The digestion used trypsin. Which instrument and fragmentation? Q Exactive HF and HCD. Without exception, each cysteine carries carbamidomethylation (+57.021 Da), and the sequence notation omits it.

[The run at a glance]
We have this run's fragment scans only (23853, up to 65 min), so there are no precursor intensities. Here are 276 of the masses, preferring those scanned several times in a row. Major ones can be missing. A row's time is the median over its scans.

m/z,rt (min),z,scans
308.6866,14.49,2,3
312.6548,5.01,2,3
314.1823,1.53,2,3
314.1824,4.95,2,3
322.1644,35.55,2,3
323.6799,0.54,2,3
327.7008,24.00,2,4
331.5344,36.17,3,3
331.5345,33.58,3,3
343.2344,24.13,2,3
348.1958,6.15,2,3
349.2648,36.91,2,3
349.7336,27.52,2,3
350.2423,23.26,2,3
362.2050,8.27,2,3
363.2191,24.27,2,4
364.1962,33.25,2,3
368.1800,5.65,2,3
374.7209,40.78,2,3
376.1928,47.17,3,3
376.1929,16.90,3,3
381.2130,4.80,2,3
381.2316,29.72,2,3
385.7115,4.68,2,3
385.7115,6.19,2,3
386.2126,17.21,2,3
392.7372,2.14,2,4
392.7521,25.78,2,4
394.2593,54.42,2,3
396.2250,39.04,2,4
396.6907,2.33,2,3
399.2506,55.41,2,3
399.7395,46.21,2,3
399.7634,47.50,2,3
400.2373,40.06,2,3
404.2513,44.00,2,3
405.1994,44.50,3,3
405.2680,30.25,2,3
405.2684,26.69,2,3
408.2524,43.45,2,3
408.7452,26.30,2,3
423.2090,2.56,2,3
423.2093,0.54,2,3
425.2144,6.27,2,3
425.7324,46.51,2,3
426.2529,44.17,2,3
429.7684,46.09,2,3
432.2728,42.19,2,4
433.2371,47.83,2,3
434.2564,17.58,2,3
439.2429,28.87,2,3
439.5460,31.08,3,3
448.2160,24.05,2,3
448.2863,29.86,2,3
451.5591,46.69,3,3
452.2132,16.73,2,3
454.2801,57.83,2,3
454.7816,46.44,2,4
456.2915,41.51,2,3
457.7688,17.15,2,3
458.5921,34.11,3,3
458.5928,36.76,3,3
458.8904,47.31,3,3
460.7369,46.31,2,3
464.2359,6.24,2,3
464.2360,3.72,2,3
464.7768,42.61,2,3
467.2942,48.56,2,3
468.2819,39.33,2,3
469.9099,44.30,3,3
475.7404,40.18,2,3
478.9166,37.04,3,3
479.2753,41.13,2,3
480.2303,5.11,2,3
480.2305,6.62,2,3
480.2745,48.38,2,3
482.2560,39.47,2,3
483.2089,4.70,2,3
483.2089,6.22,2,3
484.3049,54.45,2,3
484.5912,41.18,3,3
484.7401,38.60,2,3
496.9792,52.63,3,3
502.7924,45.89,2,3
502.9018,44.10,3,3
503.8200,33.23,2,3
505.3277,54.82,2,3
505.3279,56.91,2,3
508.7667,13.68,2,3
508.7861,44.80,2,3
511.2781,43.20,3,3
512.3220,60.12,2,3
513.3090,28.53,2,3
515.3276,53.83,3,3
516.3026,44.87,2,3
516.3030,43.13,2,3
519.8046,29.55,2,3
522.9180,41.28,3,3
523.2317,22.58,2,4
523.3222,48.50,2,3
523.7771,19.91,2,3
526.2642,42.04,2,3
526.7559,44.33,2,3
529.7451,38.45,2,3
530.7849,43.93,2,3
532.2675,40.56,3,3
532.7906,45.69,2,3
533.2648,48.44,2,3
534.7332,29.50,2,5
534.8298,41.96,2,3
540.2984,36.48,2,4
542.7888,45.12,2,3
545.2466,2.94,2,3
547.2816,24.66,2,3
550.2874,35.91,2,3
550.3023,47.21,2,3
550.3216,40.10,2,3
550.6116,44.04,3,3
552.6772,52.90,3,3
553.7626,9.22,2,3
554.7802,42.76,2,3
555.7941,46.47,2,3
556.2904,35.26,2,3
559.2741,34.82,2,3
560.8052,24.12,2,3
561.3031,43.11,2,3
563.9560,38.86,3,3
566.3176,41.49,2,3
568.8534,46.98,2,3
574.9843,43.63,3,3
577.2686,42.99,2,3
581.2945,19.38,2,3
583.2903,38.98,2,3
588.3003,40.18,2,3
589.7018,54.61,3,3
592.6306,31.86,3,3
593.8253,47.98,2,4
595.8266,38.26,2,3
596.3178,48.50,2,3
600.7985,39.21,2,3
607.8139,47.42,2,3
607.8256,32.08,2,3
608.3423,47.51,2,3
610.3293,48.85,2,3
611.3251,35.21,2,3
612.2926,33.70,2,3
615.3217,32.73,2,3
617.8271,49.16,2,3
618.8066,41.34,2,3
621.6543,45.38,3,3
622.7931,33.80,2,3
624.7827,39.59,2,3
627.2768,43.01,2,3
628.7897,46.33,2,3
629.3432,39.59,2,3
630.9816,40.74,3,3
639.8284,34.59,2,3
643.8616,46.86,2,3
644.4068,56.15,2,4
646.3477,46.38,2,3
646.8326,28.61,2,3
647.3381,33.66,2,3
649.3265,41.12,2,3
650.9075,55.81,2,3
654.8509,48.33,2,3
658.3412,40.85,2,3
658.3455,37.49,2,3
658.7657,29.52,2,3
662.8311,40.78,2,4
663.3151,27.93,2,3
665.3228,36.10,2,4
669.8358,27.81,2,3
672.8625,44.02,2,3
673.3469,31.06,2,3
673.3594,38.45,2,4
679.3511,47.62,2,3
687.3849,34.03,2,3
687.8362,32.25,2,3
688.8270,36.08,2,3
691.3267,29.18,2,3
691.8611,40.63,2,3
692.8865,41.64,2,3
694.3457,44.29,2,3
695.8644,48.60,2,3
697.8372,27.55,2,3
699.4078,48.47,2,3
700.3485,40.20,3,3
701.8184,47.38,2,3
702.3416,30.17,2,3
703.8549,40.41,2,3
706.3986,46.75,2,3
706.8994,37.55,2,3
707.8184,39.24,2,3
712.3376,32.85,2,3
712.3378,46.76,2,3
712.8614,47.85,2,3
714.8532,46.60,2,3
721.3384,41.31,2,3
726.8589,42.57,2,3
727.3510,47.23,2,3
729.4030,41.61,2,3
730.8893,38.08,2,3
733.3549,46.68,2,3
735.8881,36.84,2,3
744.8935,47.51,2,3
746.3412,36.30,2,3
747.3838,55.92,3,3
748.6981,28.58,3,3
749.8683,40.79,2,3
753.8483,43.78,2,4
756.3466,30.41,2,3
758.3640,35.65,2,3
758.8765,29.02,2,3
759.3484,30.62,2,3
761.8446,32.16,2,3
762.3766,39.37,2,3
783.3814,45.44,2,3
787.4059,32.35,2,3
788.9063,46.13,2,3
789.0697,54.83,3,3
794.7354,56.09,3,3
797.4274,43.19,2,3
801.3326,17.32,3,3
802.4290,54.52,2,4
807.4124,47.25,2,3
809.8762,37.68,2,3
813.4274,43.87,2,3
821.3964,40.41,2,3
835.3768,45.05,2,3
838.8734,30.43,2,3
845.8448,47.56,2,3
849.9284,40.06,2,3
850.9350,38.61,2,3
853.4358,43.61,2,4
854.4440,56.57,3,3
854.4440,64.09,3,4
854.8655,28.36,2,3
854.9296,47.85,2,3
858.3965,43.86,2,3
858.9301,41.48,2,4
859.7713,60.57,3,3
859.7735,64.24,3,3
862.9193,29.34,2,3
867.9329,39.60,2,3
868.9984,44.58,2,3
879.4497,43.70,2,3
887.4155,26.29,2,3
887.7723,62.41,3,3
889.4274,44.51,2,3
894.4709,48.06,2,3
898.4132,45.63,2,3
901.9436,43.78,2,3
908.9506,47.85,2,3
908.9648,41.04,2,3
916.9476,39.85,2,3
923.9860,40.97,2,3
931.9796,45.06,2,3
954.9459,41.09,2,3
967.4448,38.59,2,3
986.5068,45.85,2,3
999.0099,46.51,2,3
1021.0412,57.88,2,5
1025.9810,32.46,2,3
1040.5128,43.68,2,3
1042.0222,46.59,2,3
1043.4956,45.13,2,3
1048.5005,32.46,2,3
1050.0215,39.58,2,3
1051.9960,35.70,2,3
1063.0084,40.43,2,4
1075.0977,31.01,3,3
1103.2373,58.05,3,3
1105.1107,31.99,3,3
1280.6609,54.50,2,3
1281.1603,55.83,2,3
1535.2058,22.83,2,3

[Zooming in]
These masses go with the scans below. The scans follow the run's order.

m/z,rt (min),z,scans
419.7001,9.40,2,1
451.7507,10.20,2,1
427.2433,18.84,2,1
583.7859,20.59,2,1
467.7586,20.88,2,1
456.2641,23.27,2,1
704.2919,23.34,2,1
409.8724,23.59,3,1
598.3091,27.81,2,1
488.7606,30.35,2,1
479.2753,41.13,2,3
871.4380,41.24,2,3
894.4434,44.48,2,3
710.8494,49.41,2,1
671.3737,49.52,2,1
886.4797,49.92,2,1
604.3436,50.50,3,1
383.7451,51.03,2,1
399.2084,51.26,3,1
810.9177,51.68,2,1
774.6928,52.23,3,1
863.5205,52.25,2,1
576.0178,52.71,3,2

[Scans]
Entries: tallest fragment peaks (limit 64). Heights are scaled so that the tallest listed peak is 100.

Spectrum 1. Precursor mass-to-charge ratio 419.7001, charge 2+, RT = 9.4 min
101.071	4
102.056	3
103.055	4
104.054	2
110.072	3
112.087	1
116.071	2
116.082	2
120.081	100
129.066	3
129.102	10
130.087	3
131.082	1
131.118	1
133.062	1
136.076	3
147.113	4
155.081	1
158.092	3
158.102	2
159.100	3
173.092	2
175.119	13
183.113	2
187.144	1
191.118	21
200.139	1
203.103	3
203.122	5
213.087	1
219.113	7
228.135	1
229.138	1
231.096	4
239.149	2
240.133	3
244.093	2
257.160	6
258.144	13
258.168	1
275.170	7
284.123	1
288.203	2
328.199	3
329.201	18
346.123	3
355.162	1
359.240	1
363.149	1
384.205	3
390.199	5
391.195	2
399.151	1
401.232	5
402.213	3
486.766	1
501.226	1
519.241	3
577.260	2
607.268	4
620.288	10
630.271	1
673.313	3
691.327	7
Peaks accounted for: 101.071 -> imm Q, 102.056 -> imm E, 120.081 -> imm F, 129.102 -> y1-H2O, 130.087 -> y1-NH3, 147.113 -> y1, 155.081 -> int AT-H2O, 173.092 -> int AT, 191.118 -> a2, 203.103 -> int TE-CO, 213.087 -> int TE-H2O, 219.113 -> b2, 231.096 -> int TE, 244.093 -> int DQ, 257.160 -> y2-H2O, 258.144 -> y2-NH3, 275.170 -> y2, 346.123 -> int TED, 390.199 -> y3, 501.226 -> y4-H2O, 519.241 -> y4, 620.288 -> y5, 673.313 -> y6-H2O, 691.327 -> y6
Matches:
- FATEDQK, confident, 99%

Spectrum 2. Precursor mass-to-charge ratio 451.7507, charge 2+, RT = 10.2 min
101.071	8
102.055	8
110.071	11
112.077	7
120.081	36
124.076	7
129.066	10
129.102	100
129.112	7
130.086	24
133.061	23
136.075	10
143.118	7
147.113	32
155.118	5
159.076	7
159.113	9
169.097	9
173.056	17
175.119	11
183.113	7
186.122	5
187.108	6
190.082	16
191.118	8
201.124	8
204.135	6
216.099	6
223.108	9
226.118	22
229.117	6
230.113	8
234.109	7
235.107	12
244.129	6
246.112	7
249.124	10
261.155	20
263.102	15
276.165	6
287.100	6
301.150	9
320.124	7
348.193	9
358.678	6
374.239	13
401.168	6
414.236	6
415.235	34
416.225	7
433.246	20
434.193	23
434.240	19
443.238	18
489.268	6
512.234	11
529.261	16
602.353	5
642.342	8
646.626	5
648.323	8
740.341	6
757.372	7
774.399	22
Peaks accounted for: 129.102 -> y1-H2O, 130.086 -> y1-NH3, 147.113 -> y1, 169.097 -> b2-NH3, 186.122 -> b2, 244.129 -> y2-NH3, 261.155 -> y2, 301.150 -> b3, 374.239 -> y3, 401.168 -> int GDID, 414.236 -> b4, 443.238 -> prec-NH3++, 489.268 -> y4, 512.234 -> b5-NH3, 529.261 -> b5, 602.353 -> y5, 642.342 -> b6, 757.372 -> y7-NH3, 774.399 -> y7
Matches:
- KGDIDLNK, confident, 99%

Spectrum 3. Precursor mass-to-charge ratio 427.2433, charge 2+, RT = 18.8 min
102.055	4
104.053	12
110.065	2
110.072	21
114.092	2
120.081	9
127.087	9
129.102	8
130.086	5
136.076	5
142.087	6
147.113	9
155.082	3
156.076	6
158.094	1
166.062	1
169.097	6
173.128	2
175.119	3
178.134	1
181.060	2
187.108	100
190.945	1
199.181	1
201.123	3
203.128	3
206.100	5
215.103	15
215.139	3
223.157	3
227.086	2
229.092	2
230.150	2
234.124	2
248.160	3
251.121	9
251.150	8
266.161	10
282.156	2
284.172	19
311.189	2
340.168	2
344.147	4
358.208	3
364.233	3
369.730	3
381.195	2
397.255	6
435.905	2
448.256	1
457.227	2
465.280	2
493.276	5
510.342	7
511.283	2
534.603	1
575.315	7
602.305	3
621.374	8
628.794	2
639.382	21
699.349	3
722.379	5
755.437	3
Peaks accounted for: 102.055 -> imm E, 110.072 -> imm H, 129.102 -> y1-H2O, 130.086 -> y1-NH3, 147.113 -> y1, 187.108 -> a2, 215.103 -> b2, 223.157 -> int LH-CO, 251.150 -> int LH, 266.161 -> y2-H2O, 284.172 -> y2, 311.189 -> y5-H2O++, 344.147 -> b3, 364.233 -> int ILH, 369.730 -> y6++, 397.255 -> y3, 457.227 -> b4, 493.276 -> int EILH, 510.342 -> y4, 621.374 -> y5-H2O, 639.382 -> y5
Matches:
- DVEILHK, confident, 99%

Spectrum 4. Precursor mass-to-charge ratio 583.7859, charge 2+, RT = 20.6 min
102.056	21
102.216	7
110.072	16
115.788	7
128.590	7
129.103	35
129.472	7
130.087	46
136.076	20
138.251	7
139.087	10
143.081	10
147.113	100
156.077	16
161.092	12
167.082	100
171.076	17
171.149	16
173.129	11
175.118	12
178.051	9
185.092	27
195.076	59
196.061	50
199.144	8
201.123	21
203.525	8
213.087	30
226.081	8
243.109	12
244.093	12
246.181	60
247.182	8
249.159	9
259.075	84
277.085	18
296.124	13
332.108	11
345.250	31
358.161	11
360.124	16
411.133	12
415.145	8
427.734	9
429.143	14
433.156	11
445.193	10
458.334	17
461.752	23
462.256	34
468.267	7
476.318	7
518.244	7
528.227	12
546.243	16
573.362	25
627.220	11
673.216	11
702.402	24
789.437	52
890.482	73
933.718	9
Peaks accounted for: 102.056 -> a1, 129.103 -> y1-H2O, 130.087 -> y1-NH3, 147.113 -> y1, 171.149 -> int VV-CO, 199.144 -> int VV, 213.087 -> b2-CH4SO, 246.181 -> y2, 259.075 -> b2-H2O, 277.085 -> b2, 332.108 -> int SED, 345.250 -> y3, 358.161 -> int EDL, 360.124 -> b3-H2O, 433.156 -> int TSED, 445.193 -> int SEDL, 458.334 -> y4, 573.362 -> y5, 702.402 -> y6, 789.437 -> y7, 890.482 -> y8
Matches:
- EM(+15.99)TSEDLVVK, confident, 99%

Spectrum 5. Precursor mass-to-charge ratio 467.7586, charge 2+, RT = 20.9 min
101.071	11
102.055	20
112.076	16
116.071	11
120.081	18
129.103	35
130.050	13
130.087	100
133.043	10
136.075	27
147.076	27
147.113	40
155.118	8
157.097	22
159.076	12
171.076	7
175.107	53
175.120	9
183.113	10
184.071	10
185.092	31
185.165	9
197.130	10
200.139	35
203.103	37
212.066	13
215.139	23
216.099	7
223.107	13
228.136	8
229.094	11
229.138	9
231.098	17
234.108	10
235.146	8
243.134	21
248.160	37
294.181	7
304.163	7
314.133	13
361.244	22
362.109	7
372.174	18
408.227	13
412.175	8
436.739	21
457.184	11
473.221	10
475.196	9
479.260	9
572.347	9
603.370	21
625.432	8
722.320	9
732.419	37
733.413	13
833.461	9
Peaks accounted for: 102.055 -> imm E, 129.103 -> y1-H2O, 130.087 -> y1-NH3, 147.113 -> y1, 175.107 -> a2, 185.092 -> b2-H2O, 197.130 -> int IT-H2O, 203.103 -> b2, 215.139 -> int IT, 231.098 -> int TE, 243.134 -> int EL, 248.160 -> y2, 314.133 -> b3-H2O, 361.244 -> y3, 372.174 -> int ELE, 408.227 -> y7-H2O++, 473.221 -> int TELE, 603.370 -> y5, 732.419 -> y6, 833.461 -> y7
Matches:
- TTELEITK, confident, 99%

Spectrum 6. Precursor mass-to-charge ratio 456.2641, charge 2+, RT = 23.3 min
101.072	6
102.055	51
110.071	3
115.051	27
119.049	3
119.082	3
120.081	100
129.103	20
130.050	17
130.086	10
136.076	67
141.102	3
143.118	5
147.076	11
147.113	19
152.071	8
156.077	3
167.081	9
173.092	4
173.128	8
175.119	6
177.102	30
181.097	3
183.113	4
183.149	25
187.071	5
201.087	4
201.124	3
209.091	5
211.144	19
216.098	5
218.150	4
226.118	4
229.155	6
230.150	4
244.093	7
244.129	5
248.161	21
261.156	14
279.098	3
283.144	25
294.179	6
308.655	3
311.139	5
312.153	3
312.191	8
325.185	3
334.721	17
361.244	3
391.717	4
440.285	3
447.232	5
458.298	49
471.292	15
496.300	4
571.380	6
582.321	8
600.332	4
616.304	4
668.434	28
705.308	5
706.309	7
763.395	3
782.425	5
Peaks accounted for: 102.055 -> imm E, 115.051 -> b2, 129.103 -> y1-H2O, 130.086 -> y1-NH3, 147.113 -> y1, 216.098 -> a3, 230.150 -> y2-H2O, 244.093 -> b3, 248.161 -> y2, 294.179 -> int PLT-H2O, 312.191 -> int PLT, 334.721 -> y6++, 361.244 -> y3, 440.285 -> y4-H2O, 458.298 -> y4, 571.380 -> y5, 668.434 -> y6
Matches:
- GGEPLPLTK, confident, 99%

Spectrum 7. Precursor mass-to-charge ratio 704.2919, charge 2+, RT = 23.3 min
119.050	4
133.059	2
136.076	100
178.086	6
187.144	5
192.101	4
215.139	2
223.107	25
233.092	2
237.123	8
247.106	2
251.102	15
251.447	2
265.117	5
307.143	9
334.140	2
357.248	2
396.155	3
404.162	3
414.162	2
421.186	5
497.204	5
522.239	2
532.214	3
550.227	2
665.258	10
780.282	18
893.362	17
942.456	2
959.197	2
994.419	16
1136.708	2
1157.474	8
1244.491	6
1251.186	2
Peaks accounted for: 136.076 -> imm Y, 187.144 -> int TI-CO, 215.139 -> int TI, 223.107 -> a2, 233.092 -> b2-H2O, 237.123 -> int YT-CO, 247.106 -> int YT-H2O, 251.102 -> b2, 265.117 -> int YT, 307.143 -> y2, 396.155 -> b3-H2O, 404.162 -> y3-NH3, 414.162 -> b3, 421.186 -> y3, 497.204 -> b4-H2O, 532.214 -> y4-H2O, 550.227 -> y4, 665.258 -> y5, 780.282 -> y6, 893.362 -> y7, 994.419 -> y8, 1157.474 -> y9
Matches:
- YSYTIDDENCK, confident, 99%

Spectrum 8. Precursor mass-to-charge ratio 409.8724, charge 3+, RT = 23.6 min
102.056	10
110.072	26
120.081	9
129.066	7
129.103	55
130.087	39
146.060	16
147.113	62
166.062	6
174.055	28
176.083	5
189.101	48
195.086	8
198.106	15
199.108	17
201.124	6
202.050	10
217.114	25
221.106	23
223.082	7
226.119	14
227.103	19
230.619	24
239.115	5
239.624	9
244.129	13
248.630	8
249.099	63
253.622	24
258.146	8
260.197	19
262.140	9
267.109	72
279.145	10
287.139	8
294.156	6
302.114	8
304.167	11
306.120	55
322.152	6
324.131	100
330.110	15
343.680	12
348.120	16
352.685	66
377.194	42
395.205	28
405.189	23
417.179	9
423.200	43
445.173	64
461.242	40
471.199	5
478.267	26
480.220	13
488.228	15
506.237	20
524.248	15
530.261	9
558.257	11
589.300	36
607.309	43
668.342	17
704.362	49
Peaks accounted for: 102.056 -> a1, 110.072 -> imm H, 129.103 -> y1-H2O, 130.087 -> y1-NH3, 147.113 -> y1, 195.086 -> int HG, 199.108 -> int TP, 201.124 -> int VT, 227.103 -> int PE, 239.115 -> a2, 249.099 -> b2-H2O, 253.622 -> b5-H2O++, 258.146 -> int GVT, 260.197 -> y2, 267.109 -> b2, 294.156 -> int HGV, 306.120 -> b3-H2O, 324.131 -> b3, 330.110 -> int EW(+31.99)-H2O, 343.680 -> y5-H2O++, 348.120 -> int EW(+31.99), 352.685 -> y5++, 395.205 -> a4, 405.189 -> b4-H2O, 423.200 -> b4, 445.173 -> int PEW(+31.99), 461.242 -> y3-NH3, 478.267 -> y3, 506.237 -> b5-H2O, 524.248 -> b5, 558.257 -> int PEW(+31.99)I, 589.300 -> y4-H2O, 607.309 -> y4, 704.362 -> y5
Matches:
- EHGVTPEW(+31.99)IK, probable, 90%

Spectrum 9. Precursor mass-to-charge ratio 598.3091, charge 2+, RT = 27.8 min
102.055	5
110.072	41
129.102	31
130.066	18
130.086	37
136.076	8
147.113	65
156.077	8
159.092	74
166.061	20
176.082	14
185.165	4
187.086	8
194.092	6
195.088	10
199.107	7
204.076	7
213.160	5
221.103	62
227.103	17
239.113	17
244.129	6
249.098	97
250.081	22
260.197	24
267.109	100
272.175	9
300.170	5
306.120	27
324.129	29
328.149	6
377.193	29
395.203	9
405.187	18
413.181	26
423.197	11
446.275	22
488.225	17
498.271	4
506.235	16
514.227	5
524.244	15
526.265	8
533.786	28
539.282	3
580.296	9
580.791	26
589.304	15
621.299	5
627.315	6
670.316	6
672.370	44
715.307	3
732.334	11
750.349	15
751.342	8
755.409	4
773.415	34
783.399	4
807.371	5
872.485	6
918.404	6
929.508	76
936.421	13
Compared with scan 8, the neutral mass is about 31.99 Da lighter. Shared peaks include that scan's b2, b3, b4, b5, y1 and y2. Moved by the same mass: scan 8's y3 to 446.275, y5 to 672.370.
Peaks accounted for: 102.055 -> a1, 110.072 -> imm H, 129.102 -> y1-H2O, 130.086 -> y1-NH3, 147.113 -> y1, 159.092 -> imm W, 195.088 -> int HG, 199.107 -> int TP, 227.103 -> int PE, 239.113 -> a2, 249.098 -> b2-H2O, 260.197 -> y2, 267.109 -> b2, 272.175 -> int WI-CO, 300.170 -> int WI, 306.120 -> b3-H2O, 324.129 -> b3, 328.149 -> int TPE, 395.203 -> a4, 405.187 -> b4-H2O, 413.181 -> int PEW, 423.197 -> b4, 446.275 -> y3, 506.235 -> b5-H2O, 514.227 -> int TPEW, 524.244 -> b5, 526.265 -> int PEWI, 533.786 -> y9++, 589.304 -> prec-H2O++, 621.299 -> b6, 672.370 -> y5, 732.334 -> b7-H2O, 755.409 -> y6-H2O, 773.415 -> y6, 872.485 -> y7, 918.404 -> b8-H2O, 929.508 -> y8, 936.421 -> b8
Matches:
- EHGVTPEWIK, confident, 99%

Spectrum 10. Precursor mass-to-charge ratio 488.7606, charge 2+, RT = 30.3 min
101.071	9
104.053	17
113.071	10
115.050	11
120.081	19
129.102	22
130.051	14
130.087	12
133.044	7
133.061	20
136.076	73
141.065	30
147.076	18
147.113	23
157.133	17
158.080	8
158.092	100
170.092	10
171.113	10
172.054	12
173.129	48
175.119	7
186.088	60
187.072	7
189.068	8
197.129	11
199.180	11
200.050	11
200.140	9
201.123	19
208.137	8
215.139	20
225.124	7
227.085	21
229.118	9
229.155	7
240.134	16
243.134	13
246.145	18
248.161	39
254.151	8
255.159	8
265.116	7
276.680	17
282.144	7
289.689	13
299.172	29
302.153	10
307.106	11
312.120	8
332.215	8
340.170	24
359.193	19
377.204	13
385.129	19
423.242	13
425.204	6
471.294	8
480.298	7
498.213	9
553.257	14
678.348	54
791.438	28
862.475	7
Peaks accounted for: 104.053 -> imm M, 129.102 -> y1-H2O, 130.087 -> y1-NH3, 147.113 -> y1, 158.092 -> a2, 186.088 -> b2, 248.161 -> y2, 282.144 -> b3-NH3, 299.172 -> b3, 302.153 -> int LGM, 359.193 -> y3-H2O, 377.204 -> y3, 678.348 -> y6, 791.438 -> y7, 862.475 -> y8
Matches:
- NALGMIETK, confident, 99%

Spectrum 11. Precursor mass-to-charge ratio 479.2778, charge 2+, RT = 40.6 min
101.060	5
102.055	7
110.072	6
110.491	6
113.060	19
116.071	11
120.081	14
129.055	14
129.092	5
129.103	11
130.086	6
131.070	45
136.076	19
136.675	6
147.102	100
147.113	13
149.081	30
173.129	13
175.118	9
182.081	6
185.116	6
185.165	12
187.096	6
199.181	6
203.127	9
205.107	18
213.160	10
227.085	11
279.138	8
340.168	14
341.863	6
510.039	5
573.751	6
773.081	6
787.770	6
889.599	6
Peaks accounted for: none made
Matches: no confident match

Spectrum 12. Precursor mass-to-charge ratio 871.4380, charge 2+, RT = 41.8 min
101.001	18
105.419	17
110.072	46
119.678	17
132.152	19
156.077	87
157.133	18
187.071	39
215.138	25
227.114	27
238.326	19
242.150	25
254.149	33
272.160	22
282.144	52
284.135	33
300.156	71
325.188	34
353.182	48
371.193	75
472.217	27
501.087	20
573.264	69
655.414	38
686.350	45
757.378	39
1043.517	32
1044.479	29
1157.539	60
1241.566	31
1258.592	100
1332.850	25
Peaks accounted for: 110.072 -> imm H, 156.077 -> y1, 187.071 -> b2, 215.138 -> int LT, 227.114 -> y2, 242.150 -> int GLA, 272.160 -> a3, 282.144 -> b3-H2O, 284.135 -> y3, 300.156 -> b3, 353.182 -> b4-H2O, 371.193 -> b4, 472.217 -> y5, 573.264 -> y6, 686.350 -> y7, 757.378 -> y8, 1043.517 -> y11, 1157.539 -> y12, 1241.566 -> y13-NH3, 1258.592 -> y13
Matches:
- EGLALTNGTQALTSTGAH, confident, 99%

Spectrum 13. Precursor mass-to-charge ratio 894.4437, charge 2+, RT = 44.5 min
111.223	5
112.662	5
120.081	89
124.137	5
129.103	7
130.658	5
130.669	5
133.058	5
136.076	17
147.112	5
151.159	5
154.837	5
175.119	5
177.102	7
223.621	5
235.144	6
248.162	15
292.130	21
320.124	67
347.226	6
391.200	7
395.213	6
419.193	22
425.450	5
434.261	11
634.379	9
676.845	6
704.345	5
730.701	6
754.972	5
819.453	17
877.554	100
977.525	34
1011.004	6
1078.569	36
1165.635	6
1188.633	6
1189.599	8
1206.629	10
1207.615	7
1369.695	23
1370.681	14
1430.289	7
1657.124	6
Peaks accounted for: 120.081 -> imm F, 129.103 -> y1-H2O, 136.076 -> imm Y, 147.112 -> y1, 248.162 -> y2, 292.130 -> a3, 320.124 -> b3, 347.226 -> y3, 391.200 -> a4, 419.193 -> b4, 434.261 -> y4, 634.379 -> y6, 676.845 -> y14-NH3++, 819.453 -> y9, 977.525 -> y11, 1078.569 -> y12, 1188.633 -> y13-H2O, 1189.599 -> y13-NH3, 1206.629 -> y13, 1369.695 -> y14
Matches:
- DGFVYQTGTGGASLSVTK, confident, 99%

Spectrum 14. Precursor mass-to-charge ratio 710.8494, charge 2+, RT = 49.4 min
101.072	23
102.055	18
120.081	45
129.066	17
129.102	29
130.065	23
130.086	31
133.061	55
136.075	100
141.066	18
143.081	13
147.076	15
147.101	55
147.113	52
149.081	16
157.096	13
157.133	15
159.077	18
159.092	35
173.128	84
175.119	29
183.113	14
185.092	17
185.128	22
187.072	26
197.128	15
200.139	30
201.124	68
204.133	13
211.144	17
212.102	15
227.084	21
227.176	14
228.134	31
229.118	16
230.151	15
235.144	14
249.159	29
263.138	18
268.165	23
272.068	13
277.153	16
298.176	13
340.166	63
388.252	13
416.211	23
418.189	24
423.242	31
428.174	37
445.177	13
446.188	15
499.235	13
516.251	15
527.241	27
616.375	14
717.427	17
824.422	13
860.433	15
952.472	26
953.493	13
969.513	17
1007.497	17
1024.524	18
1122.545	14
Peaks accounted for: none made
Matches: no confident match

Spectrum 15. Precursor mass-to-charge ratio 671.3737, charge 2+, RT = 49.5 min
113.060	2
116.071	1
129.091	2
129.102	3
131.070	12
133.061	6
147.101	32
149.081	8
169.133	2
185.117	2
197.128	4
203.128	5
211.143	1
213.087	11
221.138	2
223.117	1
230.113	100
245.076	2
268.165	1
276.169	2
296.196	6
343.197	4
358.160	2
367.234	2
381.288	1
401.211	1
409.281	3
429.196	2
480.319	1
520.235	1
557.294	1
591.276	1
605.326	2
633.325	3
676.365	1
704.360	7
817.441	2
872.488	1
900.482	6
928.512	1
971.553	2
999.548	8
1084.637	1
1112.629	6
Peaks accounted for: 133.061 -> y1, 169.133 -> int PV-CO, 197.128 -> int PV, 211.143 -> int IP, 213.087 -> y2-NH3, 230.113 -> y2, 245.076 -> int DE, 268.165 -> int APV, 276.169 -> b2, 296.196 -> int PVV, 343.197 -> y3, 358.160 -> int DEI, 367.234 -> int APVV, 401.211 -> b7++, 409.281 -> int PVVI, 429.196 -> int DEIA, 520.235 -> b4, 605.326 -> a5, 633.325 -> b5, 676.365 -> a6, 704.360 -> b6, 872.488 -> a8, 900.482 -> b8, 971.553 -> a9, 999.548 -> b9, 1084.637 -> a10, 1112.629 -> b10
Matches:
- FKDEIAPVVIPN, confident, 99%

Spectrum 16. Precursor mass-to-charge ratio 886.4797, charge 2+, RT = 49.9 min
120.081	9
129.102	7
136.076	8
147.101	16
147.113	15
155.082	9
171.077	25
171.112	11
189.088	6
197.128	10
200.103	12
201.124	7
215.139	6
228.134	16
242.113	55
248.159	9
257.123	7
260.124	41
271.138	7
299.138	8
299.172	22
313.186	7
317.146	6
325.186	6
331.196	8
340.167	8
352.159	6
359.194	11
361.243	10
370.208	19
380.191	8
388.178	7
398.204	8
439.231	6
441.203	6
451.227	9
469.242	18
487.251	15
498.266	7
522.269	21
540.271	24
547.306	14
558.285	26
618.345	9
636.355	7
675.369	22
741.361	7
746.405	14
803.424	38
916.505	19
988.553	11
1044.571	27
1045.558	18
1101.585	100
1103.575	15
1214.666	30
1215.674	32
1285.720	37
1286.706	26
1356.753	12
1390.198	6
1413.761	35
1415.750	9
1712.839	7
Peaks accounted for: 129.102 -> y1-H2O, 147.113 -> y1, 171.077 -> b2-H2O, 171.112 -> int AV, 189.088 -> b2, 197.128 -> int LT-H2O, 200.103 -> int GAA, 215.139 -> int LT, 228.134 -> int AVG, 242.113 -> b3-H2O, 248.159 -> y2, 257.123 -> int GAGA, 260.124 -> b3, 299.172 -> int AVGA, 313.186 -> int GAAI, 331.196 -> a4, 359.194 -> b4, 361.243 -> y3, 398.204 -> b5-H2O, 469.242 -> b6-H2O, 487.251 -> b6, 540.271 -> b7-H2O, 547.306 -> y5, 558.285 -> b7, 618.345 -> y6, 675.369 -> y7, 746.405 -> y8, 803.424 -> y9, 916.505 -> y10, 1044.571 -> y12, 1101.585 -> y13, 1214.666 -> y14, 1215.674 -> y14 M+1, 1285.720 -> y15, 1356.753 -> y16, 1413.761 -> y17
Matches:
- STAVGAAIGGALGAGAGELTK, confident, 99%

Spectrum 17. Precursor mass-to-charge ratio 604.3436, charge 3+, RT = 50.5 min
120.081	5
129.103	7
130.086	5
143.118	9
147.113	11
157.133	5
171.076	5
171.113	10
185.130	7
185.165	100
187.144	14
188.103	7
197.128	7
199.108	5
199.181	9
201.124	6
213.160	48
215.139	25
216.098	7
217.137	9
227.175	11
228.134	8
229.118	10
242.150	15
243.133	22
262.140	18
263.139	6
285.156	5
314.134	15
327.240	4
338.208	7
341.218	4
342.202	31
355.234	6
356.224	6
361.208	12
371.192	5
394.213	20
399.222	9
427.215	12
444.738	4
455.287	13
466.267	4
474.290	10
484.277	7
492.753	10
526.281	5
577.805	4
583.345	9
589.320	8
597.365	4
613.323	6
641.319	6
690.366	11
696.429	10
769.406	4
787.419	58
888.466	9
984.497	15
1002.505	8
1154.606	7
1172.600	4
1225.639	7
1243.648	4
Peaks accounted for: 129.103 -> y1-H2O, 130.086 -> y1-NH3, 143.118 -> int GL-CO, 147.113 -> y1, 157.133 -> int IA-CO, 171.113 -> int GL, 185.130 -> int IA, 185.165 -> a2, 188.103 -> int NT-CO, 199.108 -> int TP, 199.181 -> int II-CO, 201.124 -> int VE-CO, 213.160 -> b2, 215.139 -> int EI-CO, 216.098 -> int NT, 227.175 -> int II, 228.134 -> int LN, 229.118 -> int VE, 242.150 -> int IAG, 243.133 -> int EI, 262.140 -> y2, 285.156 -> int GLN, 314.134 -> int PTD, 342.202 -> b3, 355.234 -> int IIAG, 361.208 -> y3, 394.213 -> y7++, 427.215 -> int PTDI, 444.738 -> y8++, 455.287 -> b4, 474.290 -> y4, 492.753 -> y9-H2O++, 577.805 -> y11-H2O++, 589.320 -> y5, 613.323 -> y12-H2O++, 690.366 -> y6, 696.429 -> b7, 769.406 -> y7-H2O, 787.419 -> y7, 888.466 -> y8, 984.497 -> y9-H2O, 1002.505 -> y9, 1154.606 -> y11-H2O, 1225.639 -> y12-H2O, 1243.648 -> y12
Matches:
- LVEIIAGLNTPTDIVDK, confident, 99%

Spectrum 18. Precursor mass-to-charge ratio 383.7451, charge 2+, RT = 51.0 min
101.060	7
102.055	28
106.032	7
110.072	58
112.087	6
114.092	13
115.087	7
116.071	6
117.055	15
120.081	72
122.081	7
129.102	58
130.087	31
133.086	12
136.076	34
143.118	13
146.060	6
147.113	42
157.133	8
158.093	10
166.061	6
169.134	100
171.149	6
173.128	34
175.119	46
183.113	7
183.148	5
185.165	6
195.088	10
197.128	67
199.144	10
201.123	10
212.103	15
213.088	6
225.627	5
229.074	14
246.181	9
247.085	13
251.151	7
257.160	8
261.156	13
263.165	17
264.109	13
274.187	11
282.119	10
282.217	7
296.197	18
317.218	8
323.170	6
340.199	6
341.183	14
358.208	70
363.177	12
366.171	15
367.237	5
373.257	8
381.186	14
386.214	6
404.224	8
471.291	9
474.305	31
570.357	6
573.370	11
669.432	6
Peaks accounted for: 129.102 -> y1-H2O, 130.087 -> y1-NH3, 147.113 -> y1, 169.134 -> a2, 197.128 -> b2, 261.156 -> y2, 296.197 -> b3, 340.199 -> y3-H2O, 341.183 -> y3-NH3, 358.208 -> y3, 471.291 -> y4, 570.357 -> y5, 669.432 -> y6
Matches:
- PVVIPNK, confident, 99%

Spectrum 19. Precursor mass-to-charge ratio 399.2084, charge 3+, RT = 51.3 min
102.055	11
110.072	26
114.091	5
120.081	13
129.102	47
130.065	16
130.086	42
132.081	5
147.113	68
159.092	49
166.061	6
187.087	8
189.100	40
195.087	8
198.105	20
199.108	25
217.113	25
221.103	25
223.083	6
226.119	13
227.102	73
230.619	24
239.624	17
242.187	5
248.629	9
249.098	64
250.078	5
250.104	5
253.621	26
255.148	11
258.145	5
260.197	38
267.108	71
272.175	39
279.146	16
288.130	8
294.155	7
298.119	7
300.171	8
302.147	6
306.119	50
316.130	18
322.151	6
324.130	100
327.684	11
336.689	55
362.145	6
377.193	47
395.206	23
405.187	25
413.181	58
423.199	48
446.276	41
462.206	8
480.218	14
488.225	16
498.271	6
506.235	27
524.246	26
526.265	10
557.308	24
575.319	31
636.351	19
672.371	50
Same neutral mass as scan 9, in a different charge state, but 23 min later. The peaks in common include that scan's b2, b3, b4, b5, y1, y2, y3 and y5.
Peaks accounted for: 102.055 -> a1, 110.072 -> imm H, 129.102 -> y1-H2O, 130.086 -> y1-NH3, 147.113 -> y1, 159.092 -> imm W, 195.087 -> int HG, 199.108 -> int TP, 227.102 -> int PE, 242.187 -> y2-H2O, 249.098 -> b2-H2O, 253.621 -> b5-H2O++, 258.145 -> int GVT, 260.197 -> y2, 267.108 -> b2, 272.175 -> int WI-CO, 294.155 -> int HGV, 298.119 -> int EW-H2O, 300.171 -> int WI, 302.147 -> b6-H2O++, 306.119 -> b3-H2O, 316.130 -> int EW, 324.130 -> b3, 327.684 -> y5-H2O++, 336.689 -> y5++, 395.206 -> a4, 405.187 -> b4-H2O, 413.181 -> int PEW, 423.199 -> b4, 446.276 -> y3, 506.235 -> b5-H2O, 524.246 -> b5, 526.265 -> int PEWI, 557.308 -> y4-H2O, 575.319 -> y4, 672.371 -> y5
Matches:
- EHGVTPEWIK, confident, 99%

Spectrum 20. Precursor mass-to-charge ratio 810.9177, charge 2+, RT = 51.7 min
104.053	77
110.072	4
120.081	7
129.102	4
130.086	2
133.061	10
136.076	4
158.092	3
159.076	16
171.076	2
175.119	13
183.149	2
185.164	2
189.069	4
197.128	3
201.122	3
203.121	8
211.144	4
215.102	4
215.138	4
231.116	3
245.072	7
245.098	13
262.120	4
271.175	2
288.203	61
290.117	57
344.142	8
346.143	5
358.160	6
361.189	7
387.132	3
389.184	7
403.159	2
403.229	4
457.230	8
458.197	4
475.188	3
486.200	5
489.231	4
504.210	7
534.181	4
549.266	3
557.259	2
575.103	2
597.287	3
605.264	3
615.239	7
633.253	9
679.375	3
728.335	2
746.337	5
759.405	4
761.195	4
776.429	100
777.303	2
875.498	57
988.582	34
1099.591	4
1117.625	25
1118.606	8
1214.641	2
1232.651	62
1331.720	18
Peaks accounted for: 104.053 -> imm M, 136.076 -> imm Y, 158.092 -> y1-NH3, 159.076 -> b2, 175.119 -> y1, 183.149 -> int PL-CO, 189.069 -> int GM, 197.128 -> int VP, 203.121 -> int MV-CO, 211.144 -> int PL, 215.102 -> int VD, 231.116 -> int MV, 262.120 -> a3, 271.175 -> y2-NH3, 288.203 -> y2, 290.117 -> b3, 344.142 -> int VDE, 346.143 -> int MVD, 358.160 -> int DEI, 361.189 -> a4, 389.184 -> b4, 403.229 -> y3, 457.230 -> int VDEI, 475.188 -> int MVDE, 486.200 -> b5-H2O, 489.231 -> int PLYD, 504.210 -> b5, 549.266 -> y4-NH3, 605.264 -> a6, 615.239 -> b6-H2O, 633.253 -> b6, 679.375 -> y5, 728.335 -> b7-H2O, 746.337 -> b7, 759.405 -> y6-NH3, 776.429 -> y6, 875.498 -> y7, 988.582 -> y8, 1117.625 -> y9, 1214.641 -> y10-H2O, 1232.651 -> y10, 1331.720 -> y11
Matches:
- TGMVDEIVPLYDLR, confident, 99%

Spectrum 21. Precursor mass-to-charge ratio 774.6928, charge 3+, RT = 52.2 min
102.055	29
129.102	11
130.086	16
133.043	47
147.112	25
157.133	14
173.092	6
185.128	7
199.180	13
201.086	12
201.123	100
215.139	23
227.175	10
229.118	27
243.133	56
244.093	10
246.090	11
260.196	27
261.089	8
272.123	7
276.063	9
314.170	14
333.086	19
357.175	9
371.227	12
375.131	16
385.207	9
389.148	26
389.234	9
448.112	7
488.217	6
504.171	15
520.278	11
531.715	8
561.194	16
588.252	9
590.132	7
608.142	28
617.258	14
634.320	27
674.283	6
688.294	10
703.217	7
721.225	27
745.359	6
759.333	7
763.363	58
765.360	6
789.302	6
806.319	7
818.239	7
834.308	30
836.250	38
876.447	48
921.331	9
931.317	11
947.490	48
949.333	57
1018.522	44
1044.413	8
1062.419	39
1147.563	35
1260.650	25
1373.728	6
Peaks accounted for: 102.055 -> imm E, 129.102 -> y1-H2O, 130.086 -> y1-NH3, 133.043 -> imm C(cam), 147.112 -> y1, 157.133 -> int AI-CO, 173.092 -> int EA-CO, 185.128 -> int AI, 199.180 -> int LI-CO, 201.086 -> int EA, 201.123 -> a2, 215.139 -> int IE-CO, 227.175 -> int LI, 229.118 -> b2, 243.133 -> int IE, 244.093 -> int EN, 246.090 -> int NM, 260.196 -> y2, 261.089 -> int ME, 272.123 -> int EAA, 276.063 -> int DC, 314.170 -> int IEA, 333.086 -> int CGD, 357.175 -> int IEN, 371.227 -> y3-H2O, 375.131 -> int ENM, 385.207 -> int IEAA, 389.148 -> b3, 389.234 -> y3, 448.112 -> int GDCD, 488.217 -> int IENM, 504.171 -> int DCDL, 520.278 -> y4, 561.194 -> b5, 634.320 -> y5, 703.217 -> b6-H2O, 721.225 -> b6, 745.359 -> y6-H2O, 763.363 -> y6, 818.239 -> b7-H2O, 836.250 -> b7, 876.447 -> y7, 931.317 -> b8-H2O, 947.490 -> y8, 949.333 -> b8, 1018.522 -> y9, 1044.413 -> b9-H2O, 1062.419 -> b9, 1147.563 -> y10, 1260.650 -> y11, 1373.728 -> y12
Matches:
- DICGDCDLIIEAAIENMEIK, confident, 99%

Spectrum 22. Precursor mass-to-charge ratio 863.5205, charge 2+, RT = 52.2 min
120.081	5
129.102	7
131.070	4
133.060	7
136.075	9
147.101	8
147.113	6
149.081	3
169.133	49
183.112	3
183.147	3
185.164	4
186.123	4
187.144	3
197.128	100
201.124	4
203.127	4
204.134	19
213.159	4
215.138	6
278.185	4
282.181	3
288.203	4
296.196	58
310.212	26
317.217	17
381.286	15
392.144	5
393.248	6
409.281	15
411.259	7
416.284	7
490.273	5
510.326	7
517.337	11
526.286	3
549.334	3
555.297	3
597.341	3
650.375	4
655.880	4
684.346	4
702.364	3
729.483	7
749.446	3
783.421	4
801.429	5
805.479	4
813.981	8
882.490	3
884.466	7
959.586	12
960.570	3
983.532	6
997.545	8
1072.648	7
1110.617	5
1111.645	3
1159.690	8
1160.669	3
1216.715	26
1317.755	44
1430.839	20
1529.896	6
Peaks accounted for: 129.102 -> y1-H2O, 147.113 -> y1, 169.133 -> a2, 183.112 -> int SI-H2O, 185.164 -> int VI-CO, 186.123 -> y2-H2O, 187.144 -> int IT-CO, 197.128 -> b2, 201.124 -> int SI, 204.134 -> y2, 213.159 -> int VI, 215.138 -> int IT, 278.185 -> b3-H2O, 296.196 -> b3, 310.212 -> int PVI, 317.217 -> y3, 381.286 -> a4, 409.281 -> b4, 411.259 -> int PVIT, 416.284 -> y4, 510.326 -> b5, 517.337 -> y5, 549.334 -> b6-H2O, 650.375 -> y13-H2O++, 729.483 -> y7, 749.446 -> b8-H2O, 805.479 -> y16-NH3++, 813.981 -> y16++, 959.586 -> y9, 997.545 -> b10, 1072.648 -> y10, 1159.690 -> y11, 1216.715 -> y12, 1317.755 -> y13, 1430.839 -> y14, 1529.896 -> y15
Matches:
- VPVITGSITELVTVLGK, confident, 99%

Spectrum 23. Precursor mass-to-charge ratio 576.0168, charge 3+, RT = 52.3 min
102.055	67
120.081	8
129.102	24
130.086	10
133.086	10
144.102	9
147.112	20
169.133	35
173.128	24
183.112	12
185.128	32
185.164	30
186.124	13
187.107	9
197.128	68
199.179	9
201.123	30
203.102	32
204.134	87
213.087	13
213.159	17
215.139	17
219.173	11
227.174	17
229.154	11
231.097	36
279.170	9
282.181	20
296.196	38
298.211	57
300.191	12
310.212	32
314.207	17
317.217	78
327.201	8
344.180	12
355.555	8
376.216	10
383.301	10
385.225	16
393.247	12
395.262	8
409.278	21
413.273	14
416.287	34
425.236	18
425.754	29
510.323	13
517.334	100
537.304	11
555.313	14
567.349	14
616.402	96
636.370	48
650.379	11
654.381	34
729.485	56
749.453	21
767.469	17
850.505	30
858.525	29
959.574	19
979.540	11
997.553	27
The same neutral mass as scan 22, at another charge and at about the same time. Shared peaks include scan 22's b10, y1, y2, y3, y4, y5, y7 and y9.
Peaks accounted for: 102.055 -> imm E, 129.102 -> y1-H2O, 130.086 -> y1-NH3, 147.112 -> y1, 169.133 -> a2, 173.128 -> int SI-CO, 183.112 -> int SI-H2O, 185.164 -> int VI-CO, 186.124 -> y2-H2O, 187.107 -> y2-NH3, 197.128 -> b2, 201.123 -> int SI, 203.102 -> int TE-CO, 204.134 -> y2, 213.087 -> int TE-H2O, 213.159 -> int VI, 215.139 -> int IT, 231.097 -> int TE, 296.196 -> b3, 300.191 -> y3-NH3, 310.212 -> int PVI, 314.207 -> int VIT, 317.217 -> y3, 344.180 -> int ITE, 409.278 -> b4, 413.273 -> int LVTV, 416.287 -> y4, 510.323 -> b5, 517.334 -> y5, 555.313 -> int PVITGS, 567.349 -> b6, 616.402 -> y6, 636.370 -> b7-H2O, 650.379 -> y13-H2O++, 654.381 -> b7, 729.485 -> y7, 749.453 -> b8-H2O, 767.469 -> b8, 850.505 -> b9-H2O, 858.525 -> y8, 959.574 -> y9, 979.540 -> b10-H2O, 997.553 -> b10
Matches:
- VPVITGSITELVTVLGK, probable, 95%

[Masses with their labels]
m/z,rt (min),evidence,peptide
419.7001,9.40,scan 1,FATEDQK
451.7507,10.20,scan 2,KGDIDLNK
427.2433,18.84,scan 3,DVEILHK
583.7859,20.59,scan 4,EM(+15.99)TSEDLVVK
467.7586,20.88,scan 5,TTELEITK
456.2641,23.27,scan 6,GGEPLPLTK
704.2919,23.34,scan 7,YSYTIDDENCK
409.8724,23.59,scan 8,EHGVTPEW(+31.99)IK
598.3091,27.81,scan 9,EHGVTPEWIK
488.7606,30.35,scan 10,NALGMIETK
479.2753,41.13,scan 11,not assigned
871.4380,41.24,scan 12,EGLALTNGTQALTSTGAH
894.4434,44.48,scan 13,DGFVYQTGTGGASLSVTK
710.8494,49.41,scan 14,not assigned
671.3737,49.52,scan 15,FKDEIAPVVIPN
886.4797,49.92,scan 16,STAVGAAIGGALGAGAGELTK
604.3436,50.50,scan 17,LVEIIAGLNTPTDIVDK
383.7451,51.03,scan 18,PVVIPNK
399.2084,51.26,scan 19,EHGVTPEWIK
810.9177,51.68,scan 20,TGMVDEIVPLYDLR
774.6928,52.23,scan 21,DICGDCDLIIEAAIENMEIK
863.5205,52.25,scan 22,VPVITGSITELVTVLGK
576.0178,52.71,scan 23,VPVITGSITELVTVLGK